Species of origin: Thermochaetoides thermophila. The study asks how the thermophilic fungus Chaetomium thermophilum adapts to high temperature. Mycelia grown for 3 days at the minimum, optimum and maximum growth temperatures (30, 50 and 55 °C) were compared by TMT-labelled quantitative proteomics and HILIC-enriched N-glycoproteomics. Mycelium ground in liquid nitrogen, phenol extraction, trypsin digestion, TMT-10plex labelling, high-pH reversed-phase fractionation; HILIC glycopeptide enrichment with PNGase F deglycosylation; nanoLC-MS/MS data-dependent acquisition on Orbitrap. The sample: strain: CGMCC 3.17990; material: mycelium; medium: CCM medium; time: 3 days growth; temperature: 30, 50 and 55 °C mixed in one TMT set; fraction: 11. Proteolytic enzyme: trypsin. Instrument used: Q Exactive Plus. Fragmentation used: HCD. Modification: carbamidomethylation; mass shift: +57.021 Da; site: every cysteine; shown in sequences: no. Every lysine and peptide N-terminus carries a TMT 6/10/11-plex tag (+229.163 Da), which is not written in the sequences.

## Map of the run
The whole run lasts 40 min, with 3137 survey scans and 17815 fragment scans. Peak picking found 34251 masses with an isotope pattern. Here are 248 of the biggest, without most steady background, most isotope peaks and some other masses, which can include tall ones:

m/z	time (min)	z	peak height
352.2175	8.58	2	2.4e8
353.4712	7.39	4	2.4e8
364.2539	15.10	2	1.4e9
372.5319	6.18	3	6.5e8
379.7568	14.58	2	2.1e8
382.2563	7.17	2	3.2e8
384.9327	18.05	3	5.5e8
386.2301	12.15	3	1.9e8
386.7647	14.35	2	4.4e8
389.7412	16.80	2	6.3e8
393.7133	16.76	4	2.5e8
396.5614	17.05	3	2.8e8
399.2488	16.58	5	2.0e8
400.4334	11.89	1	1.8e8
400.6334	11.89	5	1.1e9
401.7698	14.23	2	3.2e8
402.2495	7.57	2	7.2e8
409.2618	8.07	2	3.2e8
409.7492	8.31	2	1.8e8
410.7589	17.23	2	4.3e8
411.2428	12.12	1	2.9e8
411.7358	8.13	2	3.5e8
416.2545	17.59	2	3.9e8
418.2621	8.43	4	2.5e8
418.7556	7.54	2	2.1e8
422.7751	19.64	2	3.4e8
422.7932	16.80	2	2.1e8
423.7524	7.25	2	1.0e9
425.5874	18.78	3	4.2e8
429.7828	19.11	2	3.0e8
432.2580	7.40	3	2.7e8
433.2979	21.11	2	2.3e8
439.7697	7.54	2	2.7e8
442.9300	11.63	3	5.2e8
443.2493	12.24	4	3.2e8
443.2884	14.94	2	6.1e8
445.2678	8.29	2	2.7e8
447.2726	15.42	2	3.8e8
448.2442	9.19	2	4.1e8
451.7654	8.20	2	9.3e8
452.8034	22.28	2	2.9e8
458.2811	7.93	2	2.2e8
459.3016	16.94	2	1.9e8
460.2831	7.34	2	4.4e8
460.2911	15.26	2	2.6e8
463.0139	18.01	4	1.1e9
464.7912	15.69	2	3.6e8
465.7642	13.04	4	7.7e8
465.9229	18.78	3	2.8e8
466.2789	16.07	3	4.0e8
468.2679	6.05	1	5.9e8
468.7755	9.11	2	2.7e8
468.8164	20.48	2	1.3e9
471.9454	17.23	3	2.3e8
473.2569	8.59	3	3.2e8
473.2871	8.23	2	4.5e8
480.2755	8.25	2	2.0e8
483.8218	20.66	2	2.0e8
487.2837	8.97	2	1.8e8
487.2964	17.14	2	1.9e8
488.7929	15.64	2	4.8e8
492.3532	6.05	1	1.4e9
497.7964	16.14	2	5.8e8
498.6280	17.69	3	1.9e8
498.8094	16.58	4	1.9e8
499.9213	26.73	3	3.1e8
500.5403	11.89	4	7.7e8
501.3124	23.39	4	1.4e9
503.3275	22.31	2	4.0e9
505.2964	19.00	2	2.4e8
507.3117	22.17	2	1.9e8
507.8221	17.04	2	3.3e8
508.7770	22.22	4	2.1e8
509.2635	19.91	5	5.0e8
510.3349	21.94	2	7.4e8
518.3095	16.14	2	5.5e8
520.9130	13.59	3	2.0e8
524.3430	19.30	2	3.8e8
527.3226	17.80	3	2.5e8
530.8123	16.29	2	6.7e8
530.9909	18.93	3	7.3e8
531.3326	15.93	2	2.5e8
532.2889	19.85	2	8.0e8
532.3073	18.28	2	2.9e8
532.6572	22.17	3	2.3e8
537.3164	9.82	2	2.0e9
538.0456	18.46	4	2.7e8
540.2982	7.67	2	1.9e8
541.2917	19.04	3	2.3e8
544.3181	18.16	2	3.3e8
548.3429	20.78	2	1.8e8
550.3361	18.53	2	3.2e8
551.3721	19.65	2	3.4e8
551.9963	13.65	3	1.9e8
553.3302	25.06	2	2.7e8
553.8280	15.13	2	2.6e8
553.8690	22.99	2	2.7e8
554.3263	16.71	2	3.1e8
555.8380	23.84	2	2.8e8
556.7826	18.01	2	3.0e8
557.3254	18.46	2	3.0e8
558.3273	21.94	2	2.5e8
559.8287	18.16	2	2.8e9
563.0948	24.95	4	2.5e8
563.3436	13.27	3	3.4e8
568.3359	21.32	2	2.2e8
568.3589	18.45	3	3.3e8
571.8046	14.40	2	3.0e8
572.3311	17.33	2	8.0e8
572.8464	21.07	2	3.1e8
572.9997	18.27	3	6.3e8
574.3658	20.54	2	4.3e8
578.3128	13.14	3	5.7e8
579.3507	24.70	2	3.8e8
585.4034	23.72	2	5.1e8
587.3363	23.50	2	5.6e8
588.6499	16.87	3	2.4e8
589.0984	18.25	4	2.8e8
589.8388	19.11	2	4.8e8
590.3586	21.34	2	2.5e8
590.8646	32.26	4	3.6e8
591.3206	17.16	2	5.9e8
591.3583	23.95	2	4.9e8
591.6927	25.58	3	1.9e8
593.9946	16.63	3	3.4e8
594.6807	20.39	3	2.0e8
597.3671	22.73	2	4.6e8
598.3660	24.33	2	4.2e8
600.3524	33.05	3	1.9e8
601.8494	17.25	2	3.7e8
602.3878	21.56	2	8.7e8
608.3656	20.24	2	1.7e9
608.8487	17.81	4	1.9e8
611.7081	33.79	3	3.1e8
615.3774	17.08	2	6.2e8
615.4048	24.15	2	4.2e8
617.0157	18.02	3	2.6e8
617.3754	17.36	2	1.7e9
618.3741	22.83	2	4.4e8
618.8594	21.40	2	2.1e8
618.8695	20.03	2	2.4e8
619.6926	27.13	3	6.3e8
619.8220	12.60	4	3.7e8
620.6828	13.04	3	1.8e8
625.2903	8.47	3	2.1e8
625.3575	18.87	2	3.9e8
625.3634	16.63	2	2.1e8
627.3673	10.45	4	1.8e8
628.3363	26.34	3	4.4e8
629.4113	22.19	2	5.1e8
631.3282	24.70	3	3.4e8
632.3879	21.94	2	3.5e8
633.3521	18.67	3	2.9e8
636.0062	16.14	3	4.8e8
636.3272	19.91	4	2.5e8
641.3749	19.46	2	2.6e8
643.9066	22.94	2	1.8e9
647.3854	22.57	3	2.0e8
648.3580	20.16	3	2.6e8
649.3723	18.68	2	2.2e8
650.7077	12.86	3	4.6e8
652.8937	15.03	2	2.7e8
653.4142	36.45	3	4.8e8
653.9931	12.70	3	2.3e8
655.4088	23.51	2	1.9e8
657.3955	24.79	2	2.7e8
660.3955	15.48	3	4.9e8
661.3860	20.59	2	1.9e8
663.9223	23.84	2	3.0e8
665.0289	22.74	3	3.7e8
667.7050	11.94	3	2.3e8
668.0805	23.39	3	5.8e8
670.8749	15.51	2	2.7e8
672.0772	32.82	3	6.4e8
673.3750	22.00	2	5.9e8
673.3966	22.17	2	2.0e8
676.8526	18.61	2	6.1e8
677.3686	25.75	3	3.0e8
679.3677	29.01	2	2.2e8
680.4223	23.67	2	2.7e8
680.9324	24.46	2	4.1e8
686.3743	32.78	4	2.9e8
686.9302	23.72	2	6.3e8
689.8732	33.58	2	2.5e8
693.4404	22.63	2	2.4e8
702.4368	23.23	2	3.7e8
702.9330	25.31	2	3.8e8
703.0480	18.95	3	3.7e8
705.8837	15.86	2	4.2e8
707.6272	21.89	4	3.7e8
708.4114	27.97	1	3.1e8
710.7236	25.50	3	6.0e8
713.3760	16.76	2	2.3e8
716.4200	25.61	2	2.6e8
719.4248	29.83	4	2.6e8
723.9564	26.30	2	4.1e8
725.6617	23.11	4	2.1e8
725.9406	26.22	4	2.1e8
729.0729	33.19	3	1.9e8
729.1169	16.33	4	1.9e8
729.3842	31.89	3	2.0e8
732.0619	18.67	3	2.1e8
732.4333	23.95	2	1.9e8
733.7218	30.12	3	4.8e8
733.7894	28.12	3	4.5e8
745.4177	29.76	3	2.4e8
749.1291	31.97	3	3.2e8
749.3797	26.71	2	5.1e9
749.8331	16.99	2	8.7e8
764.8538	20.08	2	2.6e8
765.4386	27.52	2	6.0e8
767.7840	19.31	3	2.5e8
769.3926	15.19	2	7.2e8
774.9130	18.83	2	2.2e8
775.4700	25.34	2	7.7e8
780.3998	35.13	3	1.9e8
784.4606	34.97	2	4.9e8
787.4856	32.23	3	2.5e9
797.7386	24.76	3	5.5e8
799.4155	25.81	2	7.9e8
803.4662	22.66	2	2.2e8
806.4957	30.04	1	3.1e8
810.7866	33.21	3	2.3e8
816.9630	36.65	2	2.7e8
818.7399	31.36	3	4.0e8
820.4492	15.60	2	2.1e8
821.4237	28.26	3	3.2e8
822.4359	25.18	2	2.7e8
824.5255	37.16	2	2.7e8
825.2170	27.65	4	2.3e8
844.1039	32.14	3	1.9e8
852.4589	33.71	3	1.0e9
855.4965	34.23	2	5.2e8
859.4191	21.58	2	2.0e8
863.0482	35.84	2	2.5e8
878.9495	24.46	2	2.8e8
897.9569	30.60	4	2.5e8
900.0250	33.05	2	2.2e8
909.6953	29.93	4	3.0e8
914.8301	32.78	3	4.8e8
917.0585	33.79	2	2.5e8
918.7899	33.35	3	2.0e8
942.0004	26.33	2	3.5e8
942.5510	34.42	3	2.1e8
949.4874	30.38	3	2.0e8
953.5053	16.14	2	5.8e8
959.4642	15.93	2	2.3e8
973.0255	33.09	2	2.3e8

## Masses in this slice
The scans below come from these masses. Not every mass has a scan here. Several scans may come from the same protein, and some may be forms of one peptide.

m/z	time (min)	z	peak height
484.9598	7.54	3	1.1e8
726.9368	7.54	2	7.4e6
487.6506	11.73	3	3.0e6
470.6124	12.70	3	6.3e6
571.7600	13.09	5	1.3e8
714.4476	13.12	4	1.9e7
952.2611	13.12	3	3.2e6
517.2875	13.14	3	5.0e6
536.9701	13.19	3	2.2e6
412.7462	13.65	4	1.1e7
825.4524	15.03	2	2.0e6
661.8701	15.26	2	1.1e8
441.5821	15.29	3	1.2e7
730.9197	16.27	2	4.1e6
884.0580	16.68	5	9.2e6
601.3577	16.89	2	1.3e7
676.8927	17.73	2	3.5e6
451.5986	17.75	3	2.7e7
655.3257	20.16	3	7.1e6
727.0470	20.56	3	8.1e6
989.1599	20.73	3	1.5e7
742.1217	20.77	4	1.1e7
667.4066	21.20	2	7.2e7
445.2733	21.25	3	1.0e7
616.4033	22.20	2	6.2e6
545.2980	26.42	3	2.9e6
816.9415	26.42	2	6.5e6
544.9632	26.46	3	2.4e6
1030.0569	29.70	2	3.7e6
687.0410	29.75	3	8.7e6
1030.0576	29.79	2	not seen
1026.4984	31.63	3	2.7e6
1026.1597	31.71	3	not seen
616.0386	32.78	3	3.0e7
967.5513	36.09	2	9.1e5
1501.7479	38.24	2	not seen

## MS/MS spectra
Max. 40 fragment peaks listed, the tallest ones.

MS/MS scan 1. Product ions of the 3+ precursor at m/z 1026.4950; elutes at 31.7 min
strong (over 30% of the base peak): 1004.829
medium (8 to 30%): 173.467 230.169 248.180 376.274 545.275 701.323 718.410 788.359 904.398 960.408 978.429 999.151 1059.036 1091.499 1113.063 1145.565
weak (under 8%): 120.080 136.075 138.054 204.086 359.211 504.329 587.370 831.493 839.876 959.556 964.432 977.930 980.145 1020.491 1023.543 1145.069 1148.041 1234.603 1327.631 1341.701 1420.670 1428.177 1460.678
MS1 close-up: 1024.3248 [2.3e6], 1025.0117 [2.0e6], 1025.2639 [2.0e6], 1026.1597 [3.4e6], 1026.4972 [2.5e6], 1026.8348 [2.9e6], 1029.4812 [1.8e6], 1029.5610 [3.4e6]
Labelled peaks: 376.274 (y1 +K), 504.329 (y2 +Q), 1023.543 (y6), 1059.036 (y15²⁺), 1145.069 (y17²⁺ +GD), 359.211 (b1 +E), 545.275 (b3 +AD), 788.359 (b5 +QD), 960.408 (b7 +GD), 701.323 (b11²⁺), 839.876 (b13²⁺ +YN), 904.398 (b14²⁺ +E), 977.930 (b15²⁺ +F), 1091.499 (b17²⁺ +VQ), 1148.041 (b18²⁺ +L), 587.370 (y3-CH4SO), 718.410 (y4-CH4SO), 831.493 (y5-CH4SO), 959.556 (y6-CH4SO), 1113.063 (y17-CH4SO²⁺), 1004.829 (precursor-CH4SO³⁺), 1020.491 (precursor-NH3³⁺), 120.080 (Imm-F), 136.075 (Imm-Y), 230.169 (tag ion), 978.429 (b15²⁺ iso1), 1145.565 (y17²⁺ iso1)
Matches:
#1 EADQDGDGRIDYNEFVQLMM[+15.9949]QK at M+1 [50%]
#2 EADQDGDGRIDYNEFVQLM[+15.9949]MQK at M+1 [45%]
The site of the modification is ambiguous.

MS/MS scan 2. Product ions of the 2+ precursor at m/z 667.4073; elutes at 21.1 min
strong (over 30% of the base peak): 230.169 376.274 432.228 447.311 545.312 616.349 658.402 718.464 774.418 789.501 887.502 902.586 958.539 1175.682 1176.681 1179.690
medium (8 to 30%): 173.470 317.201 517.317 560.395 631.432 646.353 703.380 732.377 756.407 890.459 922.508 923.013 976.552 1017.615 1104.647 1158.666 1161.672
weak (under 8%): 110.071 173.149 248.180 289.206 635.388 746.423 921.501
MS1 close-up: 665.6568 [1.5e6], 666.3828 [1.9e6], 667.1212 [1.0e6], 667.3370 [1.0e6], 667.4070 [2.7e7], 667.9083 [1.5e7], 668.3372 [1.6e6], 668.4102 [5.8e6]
Labelled peaks: 376.274 (y1 +K), 447.311 (y2 +A), 560.395 (y3 +L), 631.432 (y4 +A), 718.464 (y5 +S), 789.501 (y6 +A), 902.586 (y7 +I), 1017.615 (y8 +D), 317.201 (b1 +S), 432.228 (b2 +D), 545.312 (b3 +I), 616.349 (b4 +A), 703.380 (b5 +S), 774.418 (b6 +A), 887.502 (b7 +L), 958.539 (b8 +A), 756.407 (b6-H2O), 289.206 (a1), 517.317 (a3), 746.423 (a6), 658.402 (precursor-H2O²⁺), 230.169 (tag ion)
Matches:
#1 SDIASALAK [99%]

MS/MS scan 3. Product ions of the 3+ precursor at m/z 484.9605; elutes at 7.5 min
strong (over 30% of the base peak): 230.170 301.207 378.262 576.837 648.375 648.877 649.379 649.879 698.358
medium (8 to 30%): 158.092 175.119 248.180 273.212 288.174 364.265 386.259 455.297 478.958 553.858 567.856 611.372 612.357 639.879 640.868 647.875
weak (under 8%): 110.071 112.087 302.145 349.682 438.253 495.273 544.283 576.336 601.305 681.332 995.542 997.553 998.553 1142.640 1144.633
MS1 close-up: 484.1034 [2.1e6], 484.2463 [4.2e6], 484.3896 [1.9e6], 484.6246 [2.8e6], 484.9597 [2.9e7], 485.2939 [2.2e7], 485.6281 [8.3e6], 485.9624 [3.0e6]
Labelled peaks: 175.119 (y1 +R), 544.283 (y5), 601.305 (y6 +G), 698.358 (y7 +P), 349.682 (y7²⁺), 576.837 (y9²⁺ +PK), 301.207 (b1 +A), 378.262 (b3²⁺ +PK), 455.297 (b5²⁺ +PG), 567.856 (b7²⁺ +PQ), 611.372 (b8²⁺ +S), 639.879 (b9²⁺ +G), 158.092 (y1-NH3), 302.145 (y3-NH3), 681.332 (y7-NH3), 273.212 (a1), 478.958 (precursor-H2O³⁺), 112.087 (Imm-R-NH3), 230.170 (tag ion)
Matches:
#1 APKPGPQSGR [99%]

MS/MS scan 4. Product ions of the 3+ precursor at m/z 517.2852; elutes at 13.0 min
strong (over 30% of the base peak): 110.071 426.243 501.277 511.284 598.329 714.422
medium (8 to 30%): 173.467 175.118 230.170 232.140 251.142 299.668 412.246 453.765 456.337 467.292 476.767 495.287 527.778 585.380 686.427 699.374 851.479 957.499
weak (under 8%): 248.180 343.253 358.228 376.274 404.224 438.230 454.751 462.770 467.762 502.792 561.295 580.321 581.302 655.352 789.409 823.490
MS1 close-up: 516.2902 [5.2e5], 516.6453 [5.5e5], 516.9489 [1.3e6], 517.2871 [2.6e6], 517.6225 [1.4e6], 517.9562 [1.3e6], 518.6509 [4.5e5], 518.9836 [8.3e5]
Labelled peaks: 175.118 (y1 +R), 404.224 (y4 +ASA), 501.277 (y5 +P), 251.142 (y5²⁺), 598.329 (y6 +P), 299.668 (y6²⁺), 699.374 (y7 +T), 343.253 (b1 +L), 456.337 (b2 +L), 585.380 (b3 +E), 714.422 (b4 +E), 851.479 (b5 +H), 426.243 (b5²⁺), 476.767 (b6²⁺ +T), 580.321 (y6-H2O), 581.302 (y6-NH3), 467.762 (b6-H2O²⁺), 686.427 (a4), 823.490 (a5), 511.284 (precursor-H2O³⁺), 110.071 (Imm-H), 230.170 (tag ion)
Matches:
#1 LLEEHTPPASAR [90%]

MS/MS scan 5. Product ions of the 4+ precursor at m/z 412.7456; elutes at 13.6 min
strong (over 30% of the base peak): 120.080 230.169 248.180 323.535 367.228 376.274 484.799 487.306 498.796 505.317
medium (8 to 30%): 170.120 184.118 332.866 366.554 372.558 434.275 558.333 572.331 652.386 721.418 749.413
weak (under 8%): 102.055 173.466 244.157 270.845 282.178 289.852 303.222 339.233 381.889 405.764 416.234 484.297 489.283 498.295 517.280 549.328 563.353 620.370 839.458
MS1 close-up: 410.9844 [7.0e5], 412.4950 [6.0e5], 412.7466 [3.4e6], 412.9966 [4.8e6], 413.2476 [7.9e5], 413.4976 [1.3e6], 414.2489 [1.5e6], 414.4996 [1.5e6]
Labelled peaks: -
Matches: unknown

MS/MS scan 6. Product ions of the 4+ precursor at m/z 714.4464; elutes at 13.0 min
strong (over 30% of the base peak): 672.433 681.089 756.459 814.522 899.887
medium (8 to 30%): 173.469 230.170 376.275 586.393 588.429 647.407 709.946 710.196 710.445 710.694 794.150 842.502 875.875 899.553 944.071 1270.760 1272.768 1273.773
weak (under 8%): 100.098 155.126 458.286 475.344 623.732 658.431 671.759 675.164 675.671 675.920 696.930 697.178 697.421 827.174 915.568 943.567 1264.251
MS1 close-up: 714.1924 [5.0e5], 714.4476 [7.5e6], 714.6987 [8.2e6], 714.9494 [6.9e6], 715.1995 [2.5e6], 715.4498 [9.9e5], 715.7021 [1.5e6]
Labelled peaks: 376.275 (y1 +K), 475.344 (y2 +V), 588.429 (y3 +L), 814.522 (y5 +PE), 586.393 (y6²⁺ +K), 756.459 (y9²⁺ +PNE), 623.732 (y10³⁺ +K), 647.407 (y11³⁺ +A), 915.568 (b4), 458.286 (b4²⁺), 672.433 (b6²⁺ +AK), 842.502 (b9²⁺ +PNE), 681.089 (b10³⁺ +K), 794.150 (b13³⁺ +PEL), 827.174 (b14³⁺ +V), 709.946 (precursor-H2O⁴⁺), 710.196 (precursor-NH3⁴⁺), 230.170 (tag ion), 710.445 (precursor-NH3⁴⁺ iso1), 710.694 (precursor-NH3⁴⁺ iso2)
Matches:
#1 AKQEAKPNEKPELVK [99%]

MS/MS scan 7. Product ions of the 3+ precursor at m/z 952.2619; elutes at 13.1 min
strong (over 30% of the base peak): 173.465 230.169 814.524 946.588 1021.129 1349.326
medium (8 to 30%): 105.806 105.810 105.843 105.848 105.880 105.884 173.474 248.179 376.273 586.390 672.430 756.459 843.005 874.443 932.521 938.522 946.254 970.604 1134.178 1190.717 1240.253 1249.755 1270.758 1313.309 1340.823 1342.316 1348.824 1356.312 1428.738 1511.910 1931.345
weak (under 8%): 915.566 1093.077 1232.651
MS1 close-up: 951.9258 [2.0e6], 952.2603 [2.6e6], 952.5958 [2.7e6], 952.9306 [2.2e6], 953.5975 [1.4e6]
The same neutral mass as scan 6, at another charge and at about the same time. The peaks in common include scan 6's b4, b6²⁺, y1, y5, y6²⁺ and y9²⁺.
Labelled peaks: 376.273 (y1 +K), 814.524 (y5), 586.390 (y6²⁺ +K), 1511.910 (y9 +PNE), 756.459 (y9²⁺), 970.604 (y11²⁺ +AK), 915.566 (b4), 672.430 (b6²⁺ +AK), 1021.129 (b10²⁺), 1134.178 (b12²⁺ +PE), 1190.717 (b13²⁺ +L), 1240.253 (b14²⁺ +V), 946.254 (precursor-H2O³⁺), 946.588 (precursor-NH3³⁺), 230.169 (tag ion)
Matches:
#1 AKQEAKPNEKPELVK [99%]

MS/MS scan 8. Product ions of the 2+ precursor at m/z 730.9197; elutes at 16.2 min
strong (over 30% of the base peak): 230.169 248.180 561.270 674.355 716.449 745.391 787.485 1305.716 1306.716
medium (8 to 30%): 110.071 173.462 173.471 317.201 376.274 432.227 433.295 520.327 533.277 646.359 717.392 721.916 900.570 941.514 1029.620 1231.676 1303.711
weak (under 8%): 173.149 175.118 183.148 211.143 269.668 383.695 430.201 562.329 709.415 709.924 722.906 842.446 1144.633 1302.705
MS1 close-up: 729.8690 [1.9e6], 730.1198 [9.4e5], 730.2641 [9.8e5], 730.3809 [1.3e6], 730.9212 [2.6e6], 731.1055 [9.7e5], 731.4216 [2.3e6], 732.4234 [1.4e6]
Labelled peaks: 376.274 (y1 +K), 433.295 (y2 +G), 520.327 (y3 +S), 716.449 (y5 +PV), 787.485 (y6 +A), 900.570 (y7 +L), 1029.620 (y8 +E), 1144.633 (y9 +D), 317.201 (b1 +S), 432.227 (b2 +D), 561.270 (b3 +E), 674.355 (b4 +L), 745.391 (b5 +A), 842.446 (b6 +P), 941.514 (b7 +V), 533.277 (a3), 646.359 (a4), 717.392 (a5), 721.916 (precursor-H2O²⁺), 230.169 (tag ion)
Matches:
#1 SDELAPVSGK [99%]

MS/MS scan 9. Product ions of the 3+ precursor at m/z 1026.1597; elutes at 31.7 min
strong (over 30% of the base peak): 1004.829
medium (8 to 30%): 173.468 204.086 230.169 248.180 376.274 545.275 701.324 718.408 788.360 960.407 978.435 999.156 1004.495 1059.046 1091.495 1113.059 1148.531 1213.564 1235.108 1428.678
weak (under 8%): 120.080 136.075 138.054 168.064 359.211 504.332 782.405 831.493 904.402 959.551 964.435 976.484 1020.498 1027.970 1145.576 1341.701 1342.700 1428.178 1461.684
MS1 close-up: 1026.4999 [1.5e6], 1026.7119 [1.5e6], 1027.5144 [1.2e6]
Labelled peaks: 376.274 (y1 +K), 504.332 (y2 +Q), 782.405 (y4 +MM[+15.9949]), 1059.046 (y15²⁺), 359.211 (b1 +E), 545.275 (b3 +AD), 788.360 (b5 +QD), 960.407 (b7 +GD), 701.324 (b11²⁺), 904.402 (b14²⁺ +YNE), 1091.495 (b17²⁺ +FVQ), 1213.564 (b19²⁺ +LM), 718.408 (y4-CH4SO), 831.493 (y5-CH4SO), 959.551 (y6-CH4SO), 1004.829 (precursor-CH4SO³⁺), 120.080 (Imm-F), 136.075 (Imm-Y), 230.169 (tag ion)
Matches:
#1 EADQDGDGRIDYNEFVQLMM[+15.9949]QK [75%]
#2 EADQDGDGRIDYNEFVQLM[+15.9949]MQK [25%]
The site of the modification is ambiguous.

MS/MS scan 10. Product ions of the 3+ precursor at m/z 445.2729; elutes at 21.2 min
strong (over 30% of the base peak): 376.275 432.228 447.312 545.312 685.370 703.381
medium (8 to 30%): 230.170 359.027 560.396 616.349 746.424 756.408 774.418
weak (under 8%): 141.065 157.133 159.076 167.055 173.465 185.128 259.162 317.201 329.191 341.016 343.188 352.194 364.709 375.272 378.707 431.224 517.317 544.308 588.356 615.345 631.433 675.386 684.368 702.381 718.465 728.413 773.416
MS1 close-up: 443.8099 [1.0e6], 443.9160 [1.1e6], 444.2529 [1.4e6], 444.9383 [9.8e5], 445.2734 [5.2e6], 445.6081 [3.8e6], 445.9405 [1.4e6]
The same neutral mass as scan 2, at another charge and at about the same time. Shared peaks include that scan's b4, b5, b6, y1, y2, y3, y4 and y5.
Labelled peaks: 376.275 (y1 +K), 447.312 (y2 +A), 560.396 (y3 +L), 631.433 (y4 +A), 718.465 (y5 +S), 317.201 (b1 +S), 432.228 (b2 +D), 545.312 (b3 +I), 616.349 (b4 +A), 703.381 (b5 +S), 774.418 (b6 +A), 685.370 (b5-H2O), 756.408 (b6-H2O), 517.317 (a3), 588.356 (a4), 675.386 (a5), 746.424 (a6), 141.065 (int. AS-H2O), 157.133 (int. IA-CO), 159.076 (int. AS), 185.128 (int. IA), 230.170 (tag ion)
Matches:
#1 SDIASALAK [99%]

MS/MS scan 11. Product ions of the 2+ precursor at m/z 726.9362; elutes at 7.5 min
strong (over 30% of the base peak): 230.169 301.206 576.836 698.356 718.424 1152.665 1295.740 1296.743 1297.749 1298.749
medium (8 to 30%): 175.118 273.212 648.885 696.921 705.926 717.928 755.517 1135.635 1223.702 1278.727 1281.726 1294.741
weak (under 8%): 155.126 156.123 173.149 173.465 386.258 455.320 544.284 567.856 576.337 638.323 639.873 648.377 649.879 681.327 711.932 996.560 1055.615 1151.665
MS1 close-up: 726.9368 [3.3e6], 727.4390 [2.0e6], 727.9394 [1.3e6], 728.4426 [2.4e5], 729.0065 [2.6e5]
Same neutral mass as scan 3, at another charge and at about the same time. The peaks in common include that scan's b1, b7²⁺, y1, y5, y7 and y9²⁺.
Labelled peaks: 175.118 (y1 +R), 544.284 (y5), 698.356 (y7 +PG), 1055.615 (y8 +K), 1152.665 (y9 +P), 576.836 (y9²⁺), 301.206 (b1 +A), 755.517 (b3 +PK), 567.856 (b7²⁺), 681.327 (y7-NH3), 1135.635 (y9-NH3), 273.212 (a1), 717.928 (precursor-H2O²⁺), 718.424 (precursor-NH3²⁺), 455.320 (int. PK), 230.169 (tag ion)
Matches:
#1 APKPGPQSGR [99%]

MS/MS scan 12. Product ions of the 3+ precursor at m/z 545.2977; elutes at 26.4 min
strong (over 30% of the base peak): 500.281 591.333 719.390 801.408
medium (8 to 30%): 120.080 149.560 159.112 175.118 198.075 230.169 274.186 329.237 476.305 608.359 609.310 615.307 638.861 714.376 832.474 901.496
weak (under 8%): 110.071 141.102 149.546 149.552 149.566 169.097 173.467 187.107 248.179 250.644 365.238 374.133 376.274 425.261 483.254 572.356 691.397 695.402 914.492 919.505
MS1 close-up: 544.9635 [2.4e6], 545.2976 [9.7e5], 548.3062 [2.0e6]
Labelled peaks: 175.118 (y1 +R), 274.186 (y2 +V), 500.281 (y4 +PE), 250.644 (y4²⁺), 615.307 (y5 +D), 714.376 (y6 +V), 801.408 (y7 +S), 914.492 (y8 +L), 329.237 (b1 +V), 476.305 (b2 +F), 591.333 (b3 +D), 719.390 (b4 +Q), 832.474 (b5 +L), 919.505 (b6 +S), 483.254 (y4-NH3), 901.496 (b6-H2O), 691.397 (a4), 159.112 (int. SV-CO), 169.097 (int. SV-H2O), 187.107 (int. SV), 120.080 (Imm-F), 230.169 (tag ion)
Matches:
#1 VFDQLSVDPEVR at M+1 [99%]

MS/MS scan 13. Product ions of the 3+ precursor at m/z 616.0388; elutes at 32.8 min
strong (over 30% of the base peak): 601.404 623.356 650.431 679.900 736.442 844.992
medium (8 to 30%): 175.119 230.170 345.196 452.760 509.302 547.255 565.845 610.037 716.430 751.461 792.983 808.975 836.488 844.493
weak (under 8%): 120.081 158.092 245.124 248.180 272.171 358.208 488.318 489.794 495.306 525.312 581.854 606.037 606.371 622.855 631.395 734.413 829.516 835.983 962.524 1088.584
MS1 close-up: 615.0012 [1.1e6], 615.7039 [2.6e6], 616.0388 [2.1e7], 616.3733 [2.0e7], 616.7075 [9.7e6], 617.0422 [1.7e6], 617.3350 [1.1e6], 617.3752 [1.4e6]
Labelled peaks: 175.119 (y1 +R), 488.318 (y4 +LLS), 601.404 (y5 +I), 716.430 (y6 +D), 829.516 (y7 +I), 650.431 (y9²⁺ +KI), 751.461 (y11²⁺ +SD), 345.196 (b1 +D), 547.255 (b3 +SD), 452.760 (b4²⁺ +K), 509.302 (b5²⁺ +I), 565.845 (b6²⁺ +I), 623.356 (b7²⁺ +D), 679.900 (b8²⁺ +I), 736.442 (b9²⁺ +L), 792.983 (b10²⁺ +L), 158.092 (y1-NH3), 245.124 (y2-NH3), 358.208 (y3-NH3), 610.037 (precursor-H2O³⁺), 230.170 (tag ion)
Matches:
#1 DSDKIIDILLSR [99%]

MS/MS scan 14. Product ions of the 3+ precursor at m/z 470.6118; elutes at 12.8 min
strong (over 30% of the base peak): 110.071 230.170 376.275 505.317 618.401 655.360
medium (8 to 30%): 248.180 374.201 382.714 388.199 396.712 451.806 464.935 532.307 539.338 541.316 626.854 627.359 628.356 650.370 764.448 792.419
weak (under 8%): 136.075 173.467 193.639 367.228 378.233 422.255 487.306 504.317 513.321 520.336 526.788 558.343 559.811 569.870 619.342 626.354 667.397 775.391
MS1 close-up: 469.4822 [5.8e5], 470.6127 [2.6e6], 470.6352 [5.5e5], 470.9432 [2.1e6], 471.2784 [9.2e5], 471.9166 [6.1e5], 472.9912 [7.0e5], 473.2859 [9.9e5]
Labelled peaks: 376.275 (y1 +K), 539.338 (y2 +Y), 667.397 (y3 +Q), 764.448 (y4 +P), 193.639 (b1²⁺ +R), 650.370 (y3-NH3), 532.307 (b2-NH3), 464.935 (precursor-NH3³⁺), 136.075 (Imm-Y), 230.170 (tag ion)
Matches:
#1 RYPPQYK [99%]

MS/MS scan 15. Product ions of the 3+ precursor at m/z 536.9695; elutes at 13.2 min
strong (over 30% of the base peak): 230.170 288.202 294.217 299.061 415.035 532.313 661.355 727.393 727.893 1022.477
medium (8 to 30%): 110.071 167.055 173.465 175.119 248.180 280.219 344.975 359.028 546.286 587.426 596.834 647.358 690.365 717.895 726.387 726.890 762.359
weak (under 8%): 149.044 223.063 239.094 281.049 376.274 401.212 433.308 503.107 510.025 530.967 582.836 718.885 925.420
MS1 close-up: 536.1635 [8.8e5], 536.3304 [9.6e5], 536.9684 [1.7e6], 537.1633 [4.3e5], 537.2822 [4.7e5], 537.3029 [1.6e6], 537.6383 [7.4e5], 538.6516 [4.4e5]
Labelled peaks: 175.119 (y1 +R), 288.202 (y2 +L), 546.286 (y4 +EE), 762.359 (y6 +TD), 925.420 (y7 +Y), 1022.477 (y8 +P), 587.426 (b1 +K), 294.217 (b1²⁺), 532.313 (b5²⁺), 596.834 (b6²⁺ +E), 661.355 (b7²⁺ +E), 717.895 (b8²⁺ +L), 530.967 (precursor-H2O³⁺), 230.170 (tag ion)
Matches:
#1 KPYTDEELR [99%]

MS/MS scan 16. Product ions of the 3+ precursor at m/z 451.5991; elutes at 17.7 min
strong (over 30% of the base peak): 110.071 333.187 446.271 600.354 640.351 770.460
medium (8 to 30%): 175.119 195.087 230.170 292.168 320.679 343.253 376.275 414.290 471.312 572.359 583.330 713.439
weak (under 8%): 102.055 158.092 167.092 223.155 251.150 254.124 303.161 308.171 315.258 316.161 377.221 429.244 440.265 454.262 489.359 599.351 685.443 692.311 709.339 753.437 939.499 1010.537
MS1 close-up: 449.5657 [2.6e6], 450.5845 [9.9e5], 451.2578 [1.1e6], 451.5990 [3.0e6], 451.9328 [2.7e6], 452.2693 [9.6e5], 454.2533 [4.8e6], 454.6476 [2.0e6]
Labelled peaks: 175.119 (y1 +R), 333.187 (y3 +GT), 446.271 (y4 +L), 583.330 (y5 +H), 292.168 (y5²⁺), 640.351 (y6 +G), 320.679 (y6²⁺), 753.437 (y7 +I), 377.221 (y7²⁺), 939.499 (y9 +GE), 1010.537 (y10 +A), 343.253 (b1 +L), 414.290 (b2 +A), 471.312 (b3 +G), 600.354 (b4 +E), 713.439 (b5 +I), 770.460 (b6 +G), 454.262 (b7²⁺ +H), 158.092 (y1-NH3), 316.161 (y3-NH3), 429.244 (y4-NH3), 315.258 (a1), 572.359 (a4), 685.443 (a5), 167.092 (int. GH-CO), 195.087 (int. GH), 223.155 (int. HL-CO), 251.150 (int. HL), 308.171 (int. IGH), 102.055 (Imm-E), 110.071 (Imm-H), 230.170 (tag ion)
Matches:
#1 LAGEIGHLGTR [99%]

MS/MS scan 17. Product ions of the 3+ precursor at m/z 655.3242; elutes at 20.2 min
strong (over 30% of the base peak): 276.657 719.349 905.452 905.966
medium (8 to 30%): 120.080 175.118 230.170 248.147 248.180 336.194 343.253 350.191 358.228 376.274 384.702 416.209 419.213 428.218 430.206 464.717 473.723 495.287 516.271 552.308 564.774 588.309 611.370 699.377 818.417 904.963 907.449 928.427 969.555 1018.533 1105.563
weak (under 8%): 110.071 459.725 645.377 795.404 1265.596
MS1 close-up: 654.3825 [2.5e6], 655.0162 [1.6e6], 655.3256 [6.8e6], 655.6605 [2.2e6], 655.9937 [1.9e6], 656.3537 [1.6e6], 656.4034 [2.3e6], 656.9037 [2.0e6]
Labelled peaks: 175.118 (y1 +R), 588.309 (y5), 719.349 (y6 +M), 818.417 (y7 +V), 905.452 (y8 +S), 1018.533 (y9 +I), 1105.563 (y10 +S), 1265.596 (y11 +C), 358.228 (b1 +Q), 495.287 (b2 +H), 248.147 (b2²⁺), 552.308 (b3 +G), 276.657 (b3²⁺), 699.377 (b4 +F), 350.191 (b4²⁺), 430.206 (b5²⁺ +C), 473.723 (b6²⁺ +S), 928.427 (b6-H2O), 464.717 (b6-H2O²⁺), 564.774 (b8-H2O²⁺), 110.071 (Imm-H), 120.080 (Imm-F), 230.170 (tag ion)
Matches:
#1 QHGFCSISVMNEVAR [99%]

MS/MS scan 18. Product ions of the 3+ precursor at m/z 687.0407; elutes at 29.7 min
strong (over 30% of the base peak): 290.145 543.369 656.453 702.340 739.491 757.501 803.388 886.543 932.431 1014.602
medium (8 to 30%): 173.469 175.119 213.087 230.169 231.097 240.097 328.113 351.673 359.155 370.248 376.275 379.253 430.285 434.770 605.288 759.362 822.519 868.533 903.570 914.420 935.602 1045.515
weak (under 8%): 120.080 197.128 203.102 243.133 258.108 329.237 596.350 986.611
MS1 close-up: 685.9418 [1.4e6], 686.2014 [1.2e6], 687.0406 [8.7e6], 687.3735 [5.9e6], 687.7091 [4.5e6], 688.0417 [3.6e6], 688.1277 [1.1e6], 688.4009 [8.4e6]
Labelled peaks: 175.119 (y1 +R), 290.145 (y2 +D), 605.288 (y5 +SLD), 702.340 (y6 +P), 351.673 (y6²⁺), 803.388 (y7 +T), 932.431 (y8 +E), 1045.515 (y9 +L), 329.237 (b1 +V), 430.285 (b2 +T), 543.369 (b3 +L), 656.453 (b4 +I), 757.501 (b5 +T), 886.543 (b6 +E), 1014.602 (b7 +Q), 914.420 (y8-H2O), 739.491 (b5-H2O), 868.533 (b6-H2O), 986.611 (a7), 203.102 (int. TE-CO), 213.087 (int. TE-H2O), 231.097 (int. TE), 240.097 (int. EQ-H2O), 243.133 (int. LE), 258.108 (int. EQ), 359.155 (int. TEQ), 230.169 (tag ion)
Matches:
#1 VTLITEQLETPSLDDR [99%]

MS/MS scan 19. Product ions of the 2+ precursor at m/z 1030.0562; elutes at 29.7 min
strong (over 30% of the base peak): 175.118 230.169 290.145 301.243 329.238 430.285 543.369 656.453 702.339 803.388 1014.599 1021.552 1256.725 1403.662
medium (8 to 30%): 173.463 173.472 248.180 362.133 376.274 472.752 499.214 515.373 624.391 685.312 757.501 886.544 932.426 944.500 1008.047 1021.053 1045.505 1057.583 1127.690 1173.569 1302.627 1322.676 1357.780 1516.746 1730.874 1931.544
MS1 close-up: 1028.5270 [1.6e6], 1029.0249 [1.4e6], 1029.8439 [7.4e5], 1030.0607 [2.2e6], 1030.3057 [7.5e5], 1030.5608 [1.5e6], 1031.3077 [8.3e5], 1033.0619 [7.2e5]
The same neutral mass as scan 18, at another charge and at about the same time. Recurring here: scan 18's b6, b7, y1, y2, y6, y7, y8 and y9.
Labelled peaks: 175.118 (y1 +R), 290.145 (y2 +D), 702.339 (y6), 803.388 (y7 +T), 932.426 (y8 +E), 1045.505 (y9 +L), 1173.569 (y10 +Q), 1403.662 (y12 +TE), 1516.746 (y13 +I), 1730.874 (y15 +TL), 329.238 (b1 +V), 430.285 (b2 +T), 543.369 (b3 +L), 656.453 (b4 +I), 757.501 (b5 +T), 886.544 (b6 +E), 1014.599 (b7 +Q), 1127.690 (b8 +L), 1256.725 (b9 +E), 1357.780 (b10 +T), 685.312 (y6-NH3), 301.243 (a1), 515.373 (a3), 1021.053 (precursor-H2O²⁺), 1021.552 (precursor-NH3²⁺), 230.169 (tag ion)
Matches:
#1 VTLITEQLETPSLDDR [99%]

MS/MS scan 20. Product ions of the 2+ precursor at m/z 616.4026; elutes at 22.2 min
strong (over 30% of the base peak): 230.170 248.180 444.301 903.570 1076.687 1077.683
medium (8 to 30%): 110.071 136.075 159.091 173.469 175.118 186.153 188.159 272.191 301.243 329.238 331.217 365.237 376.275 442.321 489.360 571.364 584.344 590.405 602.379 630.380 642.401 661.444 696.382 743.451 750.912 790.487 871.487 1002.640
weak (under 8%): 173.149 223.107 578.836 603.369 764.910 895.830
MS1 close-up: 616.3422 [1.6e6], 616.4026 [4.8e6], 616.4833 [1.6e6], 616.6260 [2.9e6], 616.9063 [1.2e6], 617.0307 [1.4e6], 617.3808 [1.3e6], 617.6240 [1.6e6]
Labelled peaks: 376.275 (y1 +K), 489.360 (y2 +L), 590.405 (y3 +T), 661.444 (y4 +A), 790.487 (y5 +E), 903.570 (y6 +L), 329.238 (b1 +V), 442.321 (b2 +L), 571.364 (b3 +E), 642.401 (b4 +A), 743.451 (b5 +T), 301.243 (a1), 230.170 (tag ion)
Matches:
#1 VLEATLK [99%]

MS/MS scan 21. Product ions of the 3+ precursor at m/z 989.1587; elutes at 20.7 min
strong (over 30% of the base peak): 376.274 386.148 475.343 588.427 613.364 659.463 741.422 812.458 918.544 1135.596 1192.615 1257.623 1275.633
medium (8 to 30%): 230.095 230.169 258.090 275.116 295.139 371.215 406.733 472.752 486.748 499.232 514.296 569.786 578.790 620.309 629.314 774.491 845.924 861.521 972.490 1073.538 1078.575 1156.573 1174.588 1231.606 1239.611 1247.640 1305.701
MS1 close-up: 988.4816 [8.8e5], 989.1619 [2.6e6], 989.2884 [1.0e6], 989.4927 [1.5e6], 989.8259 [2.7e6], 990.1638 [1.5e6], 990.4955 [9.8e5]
Labelled peaks: 376.274 (y1 +K), 475.343 (y2 +V), 588.427 (y3 +I), 659.463 (y4 +A), 774.491 (y5 +D), 861.521 (y6 +S), 918.544 (y7 +G), 1078.575 (y8 +C), 1135.596 (y9 +G), 1192.615 (y10 +G), 1305.701 (y11 +L), 845.924 (y14²⁺ +PCQ), 514.296 (b2 +FH), 613.364 (b3 +V), 741.422 (b4 +Q), 371.215 (b4²⁺), 812.458 (b5 +A), 406.733 (b5²⁺), 972.490 (b6 +C), 486.748 (b6²⁺), 1073.538 (b7 +T), 1174.588 (b8 +T), 1275.633 (b9 +T), 1156.573 (b8-H2O), 578.790 (b8-H2O²⁺), 1257.623 (b9-H2O), 629.314 (b9-H2O²⁺), 1247.640 (a9), 230.095 (int. PC-CO), 258.090 (int. PC), 386.148 (int. PCQ), 499.232 (int. PCQL), 230.169 (tag ion)
Matches:
#1 FHVQACTTTPCQLGGCGSDAIVK [99%]

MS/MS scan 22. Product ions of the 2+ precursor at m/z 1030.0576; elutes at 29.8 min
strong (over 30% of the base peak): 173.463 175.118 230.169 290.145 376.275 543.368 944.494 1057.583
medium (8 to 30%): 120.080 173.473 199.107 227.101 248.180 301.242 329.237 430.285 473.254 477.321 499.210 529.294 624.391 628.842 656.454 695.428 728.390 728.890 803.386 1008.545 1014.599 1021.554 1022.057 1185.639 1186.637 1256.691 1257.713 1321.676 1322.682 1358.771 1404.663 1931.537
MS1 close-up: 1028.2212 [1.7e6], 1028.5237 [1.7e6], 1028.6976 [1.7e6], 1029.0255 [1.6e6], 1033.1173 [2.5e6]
Same neutral mass as scan 18, in a different charge state and at about the same time. The peaks in common include that scan's b1, b2, b3, b4, b7, y1, y2 and y7.
Labelled peaks: 175.118 (y1 +R), 290.145 (y2 +D), 803.386 (y7), 329.237 (b1 +V), 430.285 (b2 +T), 543.368 (b3 +L), 656.454 (b4 +I), 1014.599 (b7 +TEQ), 301.242 (a1), 230.169 (tag ion)
Matches:
#1 VTLITEQLETPSLDDR [99%]

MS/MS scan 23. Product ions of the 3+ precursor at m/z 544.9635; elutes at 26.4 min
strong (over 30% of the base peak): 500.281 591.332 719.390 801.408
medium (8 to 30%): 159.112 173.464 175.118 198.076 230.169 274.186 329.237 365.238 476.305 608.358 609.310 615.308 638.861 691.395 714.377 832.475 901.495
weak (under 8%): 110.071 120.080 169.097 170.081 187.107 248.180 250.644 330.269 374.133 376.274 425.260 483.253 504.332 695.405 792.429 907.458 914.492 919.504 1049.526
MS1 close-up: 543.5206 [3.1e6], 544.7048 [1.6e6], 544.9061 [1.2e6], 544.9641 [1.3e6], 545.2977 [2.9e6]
Labelled peaks: 175.118 (y1 +R), 274.186 (y2 +V), 500.281 (y4 +PE), 250.644 (y4²⁺), 615.308 (y5 +D), 714.377 (y6 +V), 801.408 (y7 +S), 914.492 (y8 +L), 329.237 (b1 +V), 476.305 (b2 +F), 591.332 (b3 +D), 719.390 (b4 +Q), 832.475 (b5 +L), 919.504 (b6 +S), 483.253 (y4-NH3), 901.495 (b6-H2O), 691.395 (a4), 159.112 (int. SV-CO), 169.097 (int. SV-H2O), 187.107 (int. SV), 120.080 (Imm-F), 230.169 (tag ion)
Matches:
#1 VFDQLSVDPEVR [99%]

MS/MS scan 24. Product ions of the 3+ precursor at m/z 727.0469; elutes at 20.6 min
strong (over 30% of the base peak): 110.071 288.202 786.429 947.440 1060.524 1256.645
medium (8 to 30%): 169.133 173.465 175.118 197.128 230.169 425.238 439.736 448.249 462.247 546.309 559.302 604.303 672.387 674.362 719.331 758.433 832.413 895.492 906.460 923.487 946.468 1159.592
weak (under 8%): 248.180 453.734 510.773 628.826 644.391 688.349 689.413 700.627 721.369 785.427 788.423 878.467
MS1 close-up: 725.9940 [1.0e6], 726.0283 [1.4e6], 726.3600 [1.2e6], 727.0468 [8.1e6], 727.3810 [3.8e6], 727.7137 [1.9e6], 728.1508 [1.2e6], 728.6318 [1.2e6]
Labelled peaks: 175.118 (y1 +R), 288.202 (y2 +L), 604.303 (y5 +SND), 719.331 (y6 +D), 832.413 (y7 +L), 947.440 (y8 +D), 1060.524 (y9 +I), 1159.592 (y10 +V), 1256.645 (y11 +P), 628.826 (y11²⁺), 559.302 (b3 +NTN), 672.387 (b4 +L), 786.429 (b5 +N), 923.487 (b6 +H), 462.247 (b6²⁺), 510.773 (b7²⁺ +P), 674.362 (b10²⁺ +VID), 788.423 (b12²⁺ +LD), 946.468 (b15²⁺ +SND), 688.349 (y12-H2O²⁺), 906.460 (b6-NH3), 453.734 (b6-NH3²⁺), 644.391 (a4), 758.433 (a5), 895.492 (a6), 721.369 (precursor-NH3³⁺), 169.133 (int. PV-CO), 197.128 (int. PV), 425.238 (int. PVID), 110.071 (Imm-H), 230.169 (tag ion)
Matches:
#1 NTNLNHPVIDLDSNDLR [99%]

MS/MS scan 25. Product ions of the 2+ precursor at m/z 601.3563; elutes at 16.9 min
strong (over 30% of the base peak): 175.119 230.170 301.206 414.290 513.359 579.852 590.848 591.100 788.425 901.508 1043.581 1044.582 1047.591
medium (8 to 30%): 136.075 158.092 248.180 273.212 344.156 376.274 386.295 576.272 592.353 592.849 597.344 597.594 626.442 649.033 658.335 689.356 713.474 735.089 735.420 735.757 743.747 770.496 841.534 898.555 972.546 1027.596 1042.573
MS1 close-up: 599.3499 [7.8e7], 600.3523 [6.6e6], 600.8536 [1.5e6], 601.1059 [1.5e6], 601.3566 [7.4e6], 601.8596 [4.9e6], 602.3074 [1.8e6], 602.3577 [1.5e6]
Labelled peaks: 175.119 (y1 +R), 576.272 (y6), 689.356 (y7 +L), 788.425 (y8 +V), 901.508 (y9 +I), 301.206 (b1 +A), 414.290 (b2 +I), 513.359 (b3 +V), 626.442 (b4 +L), 713.474 (b5 +S), 770.496 (b6 +G), 841.534 (b7 +A), 898.555 (b8 +G), 1027.596 (b9 +E), 158.092 (y1-NH3), 344.156 (y3-NH3), 273.212 (a1), 386.295 (a2), 592.353 (precursor-H2O²⁺), 592.849 (precursor-NH3²⁺), 230.170 (tag ion)
Matches:
#1 AIVLSGAGER [99%]

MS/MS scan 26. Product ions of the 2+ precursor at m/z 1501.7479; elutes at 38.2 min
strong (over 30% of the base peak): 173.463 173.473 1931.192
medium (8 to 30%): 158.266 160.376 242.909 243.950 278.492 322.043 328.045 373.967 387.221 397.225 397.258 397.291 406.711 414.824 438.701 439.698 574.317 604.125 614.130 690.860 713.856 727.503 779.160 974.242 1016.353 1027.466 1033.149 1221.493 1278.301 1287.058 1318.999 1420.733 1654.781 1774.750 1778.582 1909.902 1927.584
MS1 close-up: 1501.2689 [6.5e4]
Labelled peaks: -
Matches: unknown

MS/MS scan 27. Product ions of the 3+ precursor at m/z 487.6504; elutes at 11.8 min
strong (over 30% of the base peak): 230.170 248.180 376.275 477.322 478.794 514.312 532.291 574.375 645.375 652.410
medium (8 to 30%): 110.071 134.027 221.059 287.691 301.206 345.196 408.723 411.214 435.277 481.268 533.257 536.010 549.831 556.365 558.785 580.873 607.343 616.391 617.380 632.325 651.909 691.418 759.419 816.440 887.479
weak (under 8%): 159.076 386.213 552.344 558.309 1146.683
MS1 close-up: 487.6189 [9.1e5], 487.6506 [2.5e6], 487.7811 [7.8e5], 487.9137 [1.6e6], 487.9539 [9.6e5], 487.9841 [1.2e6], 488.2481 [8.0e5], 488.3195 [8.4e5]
Labelled peaks: 376.275 (y1 +K), 580.873 (y7²⁺), 301.206 (b1 +A), 558.309 (b4 +GAE), 230.170 (tag ion)
Matches:
#1 AGAEIGKK [90%]
Probable second peptide in the scan: ASSGINGAPTK/3 at m/z 487.62, with 477.322 (y2), 532.291 (b4), 574.375 (y3), 645.375 (b5), 759.419 (b6), 816.440 (b7), 887.479 (b8)

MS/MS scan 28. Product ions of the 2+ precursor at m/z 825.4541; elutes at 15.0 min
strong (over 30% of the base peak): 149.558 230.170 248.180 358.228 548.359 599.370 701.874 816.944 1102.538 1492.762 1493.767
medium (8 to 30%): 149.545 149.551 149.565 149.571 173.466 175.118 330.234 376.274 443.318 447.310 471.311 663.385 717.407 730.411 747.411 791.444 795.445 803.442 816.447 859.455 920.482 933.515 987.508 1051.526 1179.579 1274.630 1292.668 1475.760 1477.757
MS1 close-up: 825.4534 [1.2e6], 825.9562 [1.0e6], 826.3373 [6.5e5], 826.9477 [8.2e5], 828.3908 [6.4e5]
Labelled peaks: 376.274 (y1 +K), 447.310 (y2 +A), 548.359 (y3 +T), 663.385 (y4 +D), 791.444 (y5 +Q), 920.482 (y6 +E), 1051.526 (y7 +M), 1179.579 (y8 +Q), 1292.668 (y9 +I), 358.228 (b1 +Q), 471.311 (b2 +I), 599.370 (b3 +Q), 730.411 (b4 +M), 859.455 (b5 +E), 987.508 (b6 +Q), 1102.538 (b7 +D), 1274.630 (b9 +TA), 330.234 (a1), 443.318 (a2), 816.447 (precursor-H2O²⁺), 230.170 (tag ion)
Matches:
#1 QIQMEQDTAK [90%]

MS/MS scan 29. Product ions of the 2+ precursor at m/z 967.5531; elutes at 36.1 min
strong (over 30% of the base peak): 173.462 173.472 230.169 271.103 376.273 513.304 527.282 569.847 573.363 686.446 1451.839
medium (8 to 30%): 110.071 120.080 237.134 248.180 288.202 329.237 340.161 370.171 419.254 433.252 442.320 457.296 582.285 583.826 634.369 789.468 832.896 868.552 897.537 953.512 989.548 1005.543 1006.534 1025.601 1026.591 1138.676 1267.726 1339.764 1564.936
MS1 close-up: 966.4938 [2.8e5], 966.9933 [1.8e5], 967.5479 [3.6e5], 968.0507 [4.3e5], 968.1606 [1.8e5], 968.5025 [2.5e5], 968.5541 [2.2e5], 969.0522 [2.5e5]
Labelled peaks: 271.103 (y2 +HD), 370.171 (y3 +V), 329.237 (b1 +V), 442.320 (b2 +I), 573.363 (b3 +M), 686.446 (b4 +L), 897.537 (b6 +PN), 1025.601 (b7 +Q), 1138.676 (b8 +L), 1267.726 (b9 +E), 1451.839 (b11 +AL), 1564.936 (b12 +L), 340.161 (int. PNQ), 582.285 (int. PNQLE), 110.071 (Imm-H), 230.169 (tag ion)
Matches:
#1 VIMLPNQLEALLVHD [99%]

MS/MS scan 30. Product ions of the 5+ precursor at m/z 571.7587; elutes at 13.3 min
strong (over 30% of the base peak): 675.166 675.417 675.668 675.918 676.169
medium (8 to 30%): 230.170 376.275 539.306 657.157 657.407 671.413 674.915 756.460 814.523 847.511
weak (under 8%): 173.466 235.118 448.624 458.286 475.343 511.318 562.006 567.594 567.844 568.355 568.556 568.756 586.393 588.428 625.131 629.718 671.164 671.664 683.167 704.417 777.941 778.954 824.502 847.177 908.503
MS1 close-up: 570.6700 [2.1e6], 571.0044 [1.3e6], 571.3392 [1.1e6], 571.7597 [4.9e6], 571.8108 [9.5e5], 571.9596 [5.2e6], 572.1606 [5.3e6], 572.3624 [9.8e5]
The same neutral mass as scan 6, in a different charge state and at about the same time. Recurring here: scan 6's b4²⁺, y1, y2, y3, y5, y6²⁺ and y9²⁺.
Labelled peaks: 376.275 (y1 +K), 475.343 (y2 +V), 588.428 (y3 +L), 814.523 (y5 +PE), 586.393 (y6²⁺ +K), 756.460 (y9²⁺ +PNE), 458.286 (b4²⁺), 448.624 (b6³⁺ +AK), 562.006 (b9³⁺ +PNE), 568.355 (precursor-NH3⁵⁺), 230.170 (tag ion), 568.556 (precursor-NH3⁵⁺ iso1), 568.756 (precursor-NH3⁵⁺ iso2)
Matches:
#1 AKQEAKPNEKPELVK [90%]

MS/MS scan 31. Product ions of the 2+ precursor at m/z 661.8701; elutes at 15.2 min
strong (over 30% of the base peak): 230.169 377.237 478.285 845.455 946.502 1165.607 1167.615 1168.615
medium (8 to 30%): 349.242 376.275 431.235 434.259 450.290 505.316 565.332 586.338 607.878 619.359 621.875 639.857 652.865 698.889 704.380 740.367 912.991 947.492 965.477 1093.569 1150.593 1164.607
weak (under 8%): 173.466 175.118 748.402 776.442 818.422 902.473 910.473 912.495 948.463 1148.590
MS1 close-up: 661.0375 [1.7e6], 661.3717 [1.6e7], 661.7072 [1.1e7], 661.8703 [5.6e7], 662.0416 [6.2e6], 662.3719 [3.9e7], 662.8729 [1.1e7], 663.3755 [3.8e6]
Labelled peaks: 376.275 (y1 +K), 505.316 (y2 +E), 619.359 (y3 +N), 748.402 (y4 +E), 845.455 (y5 +P), 946.502 (y6 +T), 377.237 (b1 +F), 478.285 (b2 +T), 704.380 (b4 +PE), 818.422 (b5 +N), 349.242 (a1), 450.290 (a2), 652.865 (precursor-H2O²⁺), 230.169 (tag ion)
Matches:
#1 FTPENEK [99%]

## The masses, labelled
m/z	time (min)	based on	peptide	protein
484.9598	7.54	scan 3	APKPGPQSGR	Uncharacterized protein (G0SDM6)
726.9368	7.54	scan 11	APKPGPQSGR	Uncharacterized protein (G0SDM6)
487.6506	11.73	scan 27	AGAEIGKK	Putative proteasome regulatory protein (G0S065)
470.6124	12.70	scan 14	RYPPQYK	Uncharacterized protein (G0SDM6)
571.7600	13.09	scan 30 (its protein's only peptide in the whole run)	AKQEAKPNEKPELVK	40S ribosomal protein s15-like protein (G0S084) (rests on one peptide)
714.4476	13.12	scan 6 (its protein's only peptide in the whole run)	AKQEAKPNEKPELVK	40S ribosomal protein s15-like protein (G0S084) (rests on one peptide)
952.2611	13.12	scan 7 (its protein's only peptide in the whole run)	AKQEAKPNEKPELVK	40S ribosomal protein s15-like protein (G0S084) (rests on one peptide)
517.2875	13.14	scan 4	LLEEHTPPASAR	Putative proteasome regulatory protein (G0S065)
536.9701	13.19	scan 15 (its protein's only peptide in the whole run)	KPYTDEELR	3-phytase (G0SHG8) (rests on one peptide)
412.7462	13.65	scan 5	unknown	-
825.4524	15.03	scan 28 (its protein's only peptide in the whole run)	QIQMEQDTAK	Glutamyl-tRNA(Gln) amidotransferase subunit B, mitochondrial (G0RXV1) (rests on one peptide)
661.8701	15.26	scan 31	FTPENEK	Uncharacterized protein (G0SDM6)
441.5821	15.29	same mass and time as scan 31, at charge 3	FTPENEK	Uncharacterized protein (G0SDM6)
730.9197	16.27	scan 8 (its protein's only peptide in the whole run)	SDELAPVSGK	alpha-1,2-Mannosidase (G0SH72) (rests on one peptide)
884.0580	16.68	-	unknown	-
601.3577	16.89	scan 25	AIVLSGAGER	Enoyl CoA hydratase-like protein (G0SDQ2)
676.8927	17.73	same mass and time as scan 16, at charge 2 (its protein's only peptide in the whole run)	LAGEIGHLGTR	SNAP receptor-like protein (G0S236) (rests on one peptide)
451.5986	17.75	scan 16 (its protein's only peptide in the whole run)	LAGEIGHLGTR	SNAP receptor-like protein (G0S236) (rests on one peptide)
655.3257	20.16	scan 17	QHGFCSISVMNEVAR	Uncharacterized protein (G0SDM6)
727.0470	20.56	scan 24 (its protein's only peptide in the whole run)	NTNLNHPVIDLDSNDLR	lytic cellulose monooxygenase (C4-dehydrogenating) (G0RZR9) (rests on one peptide)
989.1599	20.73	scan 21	FHVQACTTTPCQLGGCGSDAIVK	Uncharacterized protein (G0SDM6)
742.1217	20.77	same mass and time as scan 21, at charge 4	FHVQACTTTPCQLGGCGSDAIVK	Uncharacterized protein (G0SDM6)
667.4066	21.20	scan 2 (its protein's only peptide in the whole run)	SDIASALAK	Core Histone H2A/H2B/H3 domain-containing protein (G0S4E4) (rests on one peptide)
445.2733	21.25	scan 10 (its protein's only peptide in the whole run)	SDIASALAK	Core Histone H2A/H2B/H3 domain-containing protein (G0S4E4) (rests on one peptide)
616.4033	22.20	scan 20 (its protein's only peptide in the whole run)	VLEATLK	Phytocyanin domain-containing protein (G0S736) (rests on one peptide)
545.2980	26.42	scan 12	VFDQLSVDPEVR at M+1	Enoyl CoA hydratase-like protein (G0SDQ2)
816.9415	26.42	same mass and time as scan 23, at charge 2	VFDQLSVDPEVR	Enoyl CoA hydratase-like protein (G0SDQ2)
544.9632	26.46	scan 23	VFDQLSVDPEVR	Enoyl CoA hydratase-like protein (G0SDQ2)
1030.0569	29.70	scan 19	VTLITEQLETPSLDDR	Ubiquitin carboxyl-terminal hydrolase-like protein (G0S6J3)
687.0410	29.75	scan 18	VTLITEQLETPSLDDR	Ubiquitin carboxyl-terminal hydrolase-like protein (G0S6J3)
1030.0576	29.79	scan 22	VTLITEQLETPSLDDR	Ubiquitin carboxyl-terminal hydrolase-like protein (G0S6J3)
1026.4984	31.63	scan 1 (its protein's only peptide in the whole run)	EADQDGDGRIDYNEFVQLMM[+15.9949]QK at M+1 (site uncertain)	Calmodulin (G0SGW8) (rests on one peptide)
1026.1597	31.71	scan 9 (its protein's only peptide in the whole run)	EADQDGDGRIDYNEFVQLMM[+15.9949]QK (site uncertain)	Calmodulin (G0SGW8) (rests on one peptide)
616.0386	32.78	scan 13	DSDKIIDILLSR	Putative proteasome regulatory protein (G0S065)
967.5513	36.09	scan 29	VIMLPNQLEALLVHD	Ubiquitin carboxyl-terminal hydrolase-like protein (G0S6J3)
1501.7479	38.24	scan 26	unknown	-

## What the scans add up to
- Scans 3, 11, 14, 17, 21 and 31: 5 peptides of Uncharacterized protein (CTHT_0052320, G0SDM6, Chaetomium thermophilum). These scans cover residues 118-124, 132-138, 152-166, 193-215 and 283-292 of its 318 residues.
- Scans 4, 13 and 27: 3 peptides of Putative proteasome regulatory protein (CTHT_0008900, G0S065, Chaetomium thermophilum). These scans cover residues 87-98, 128-139 and 200-207 of its 238 residues.
- Scans 12, 23 and 25: 2 peptides of Enoyl CoA hydratase-like protein (CTHT_0052590, G0SDQ2, Chaetomium thermophilum). These scans cover residues 50-71 of its 286 residues.
- Scans 18, 19, 22 and 29: 2 peptides of Ubiquitin carboxyl-terminal hydrolase-like protein (CTHT_0026420, G0S6J3, Chaetomium thermophilum). These scans cover residues 26-41 and 45-59 of its 2887 residues.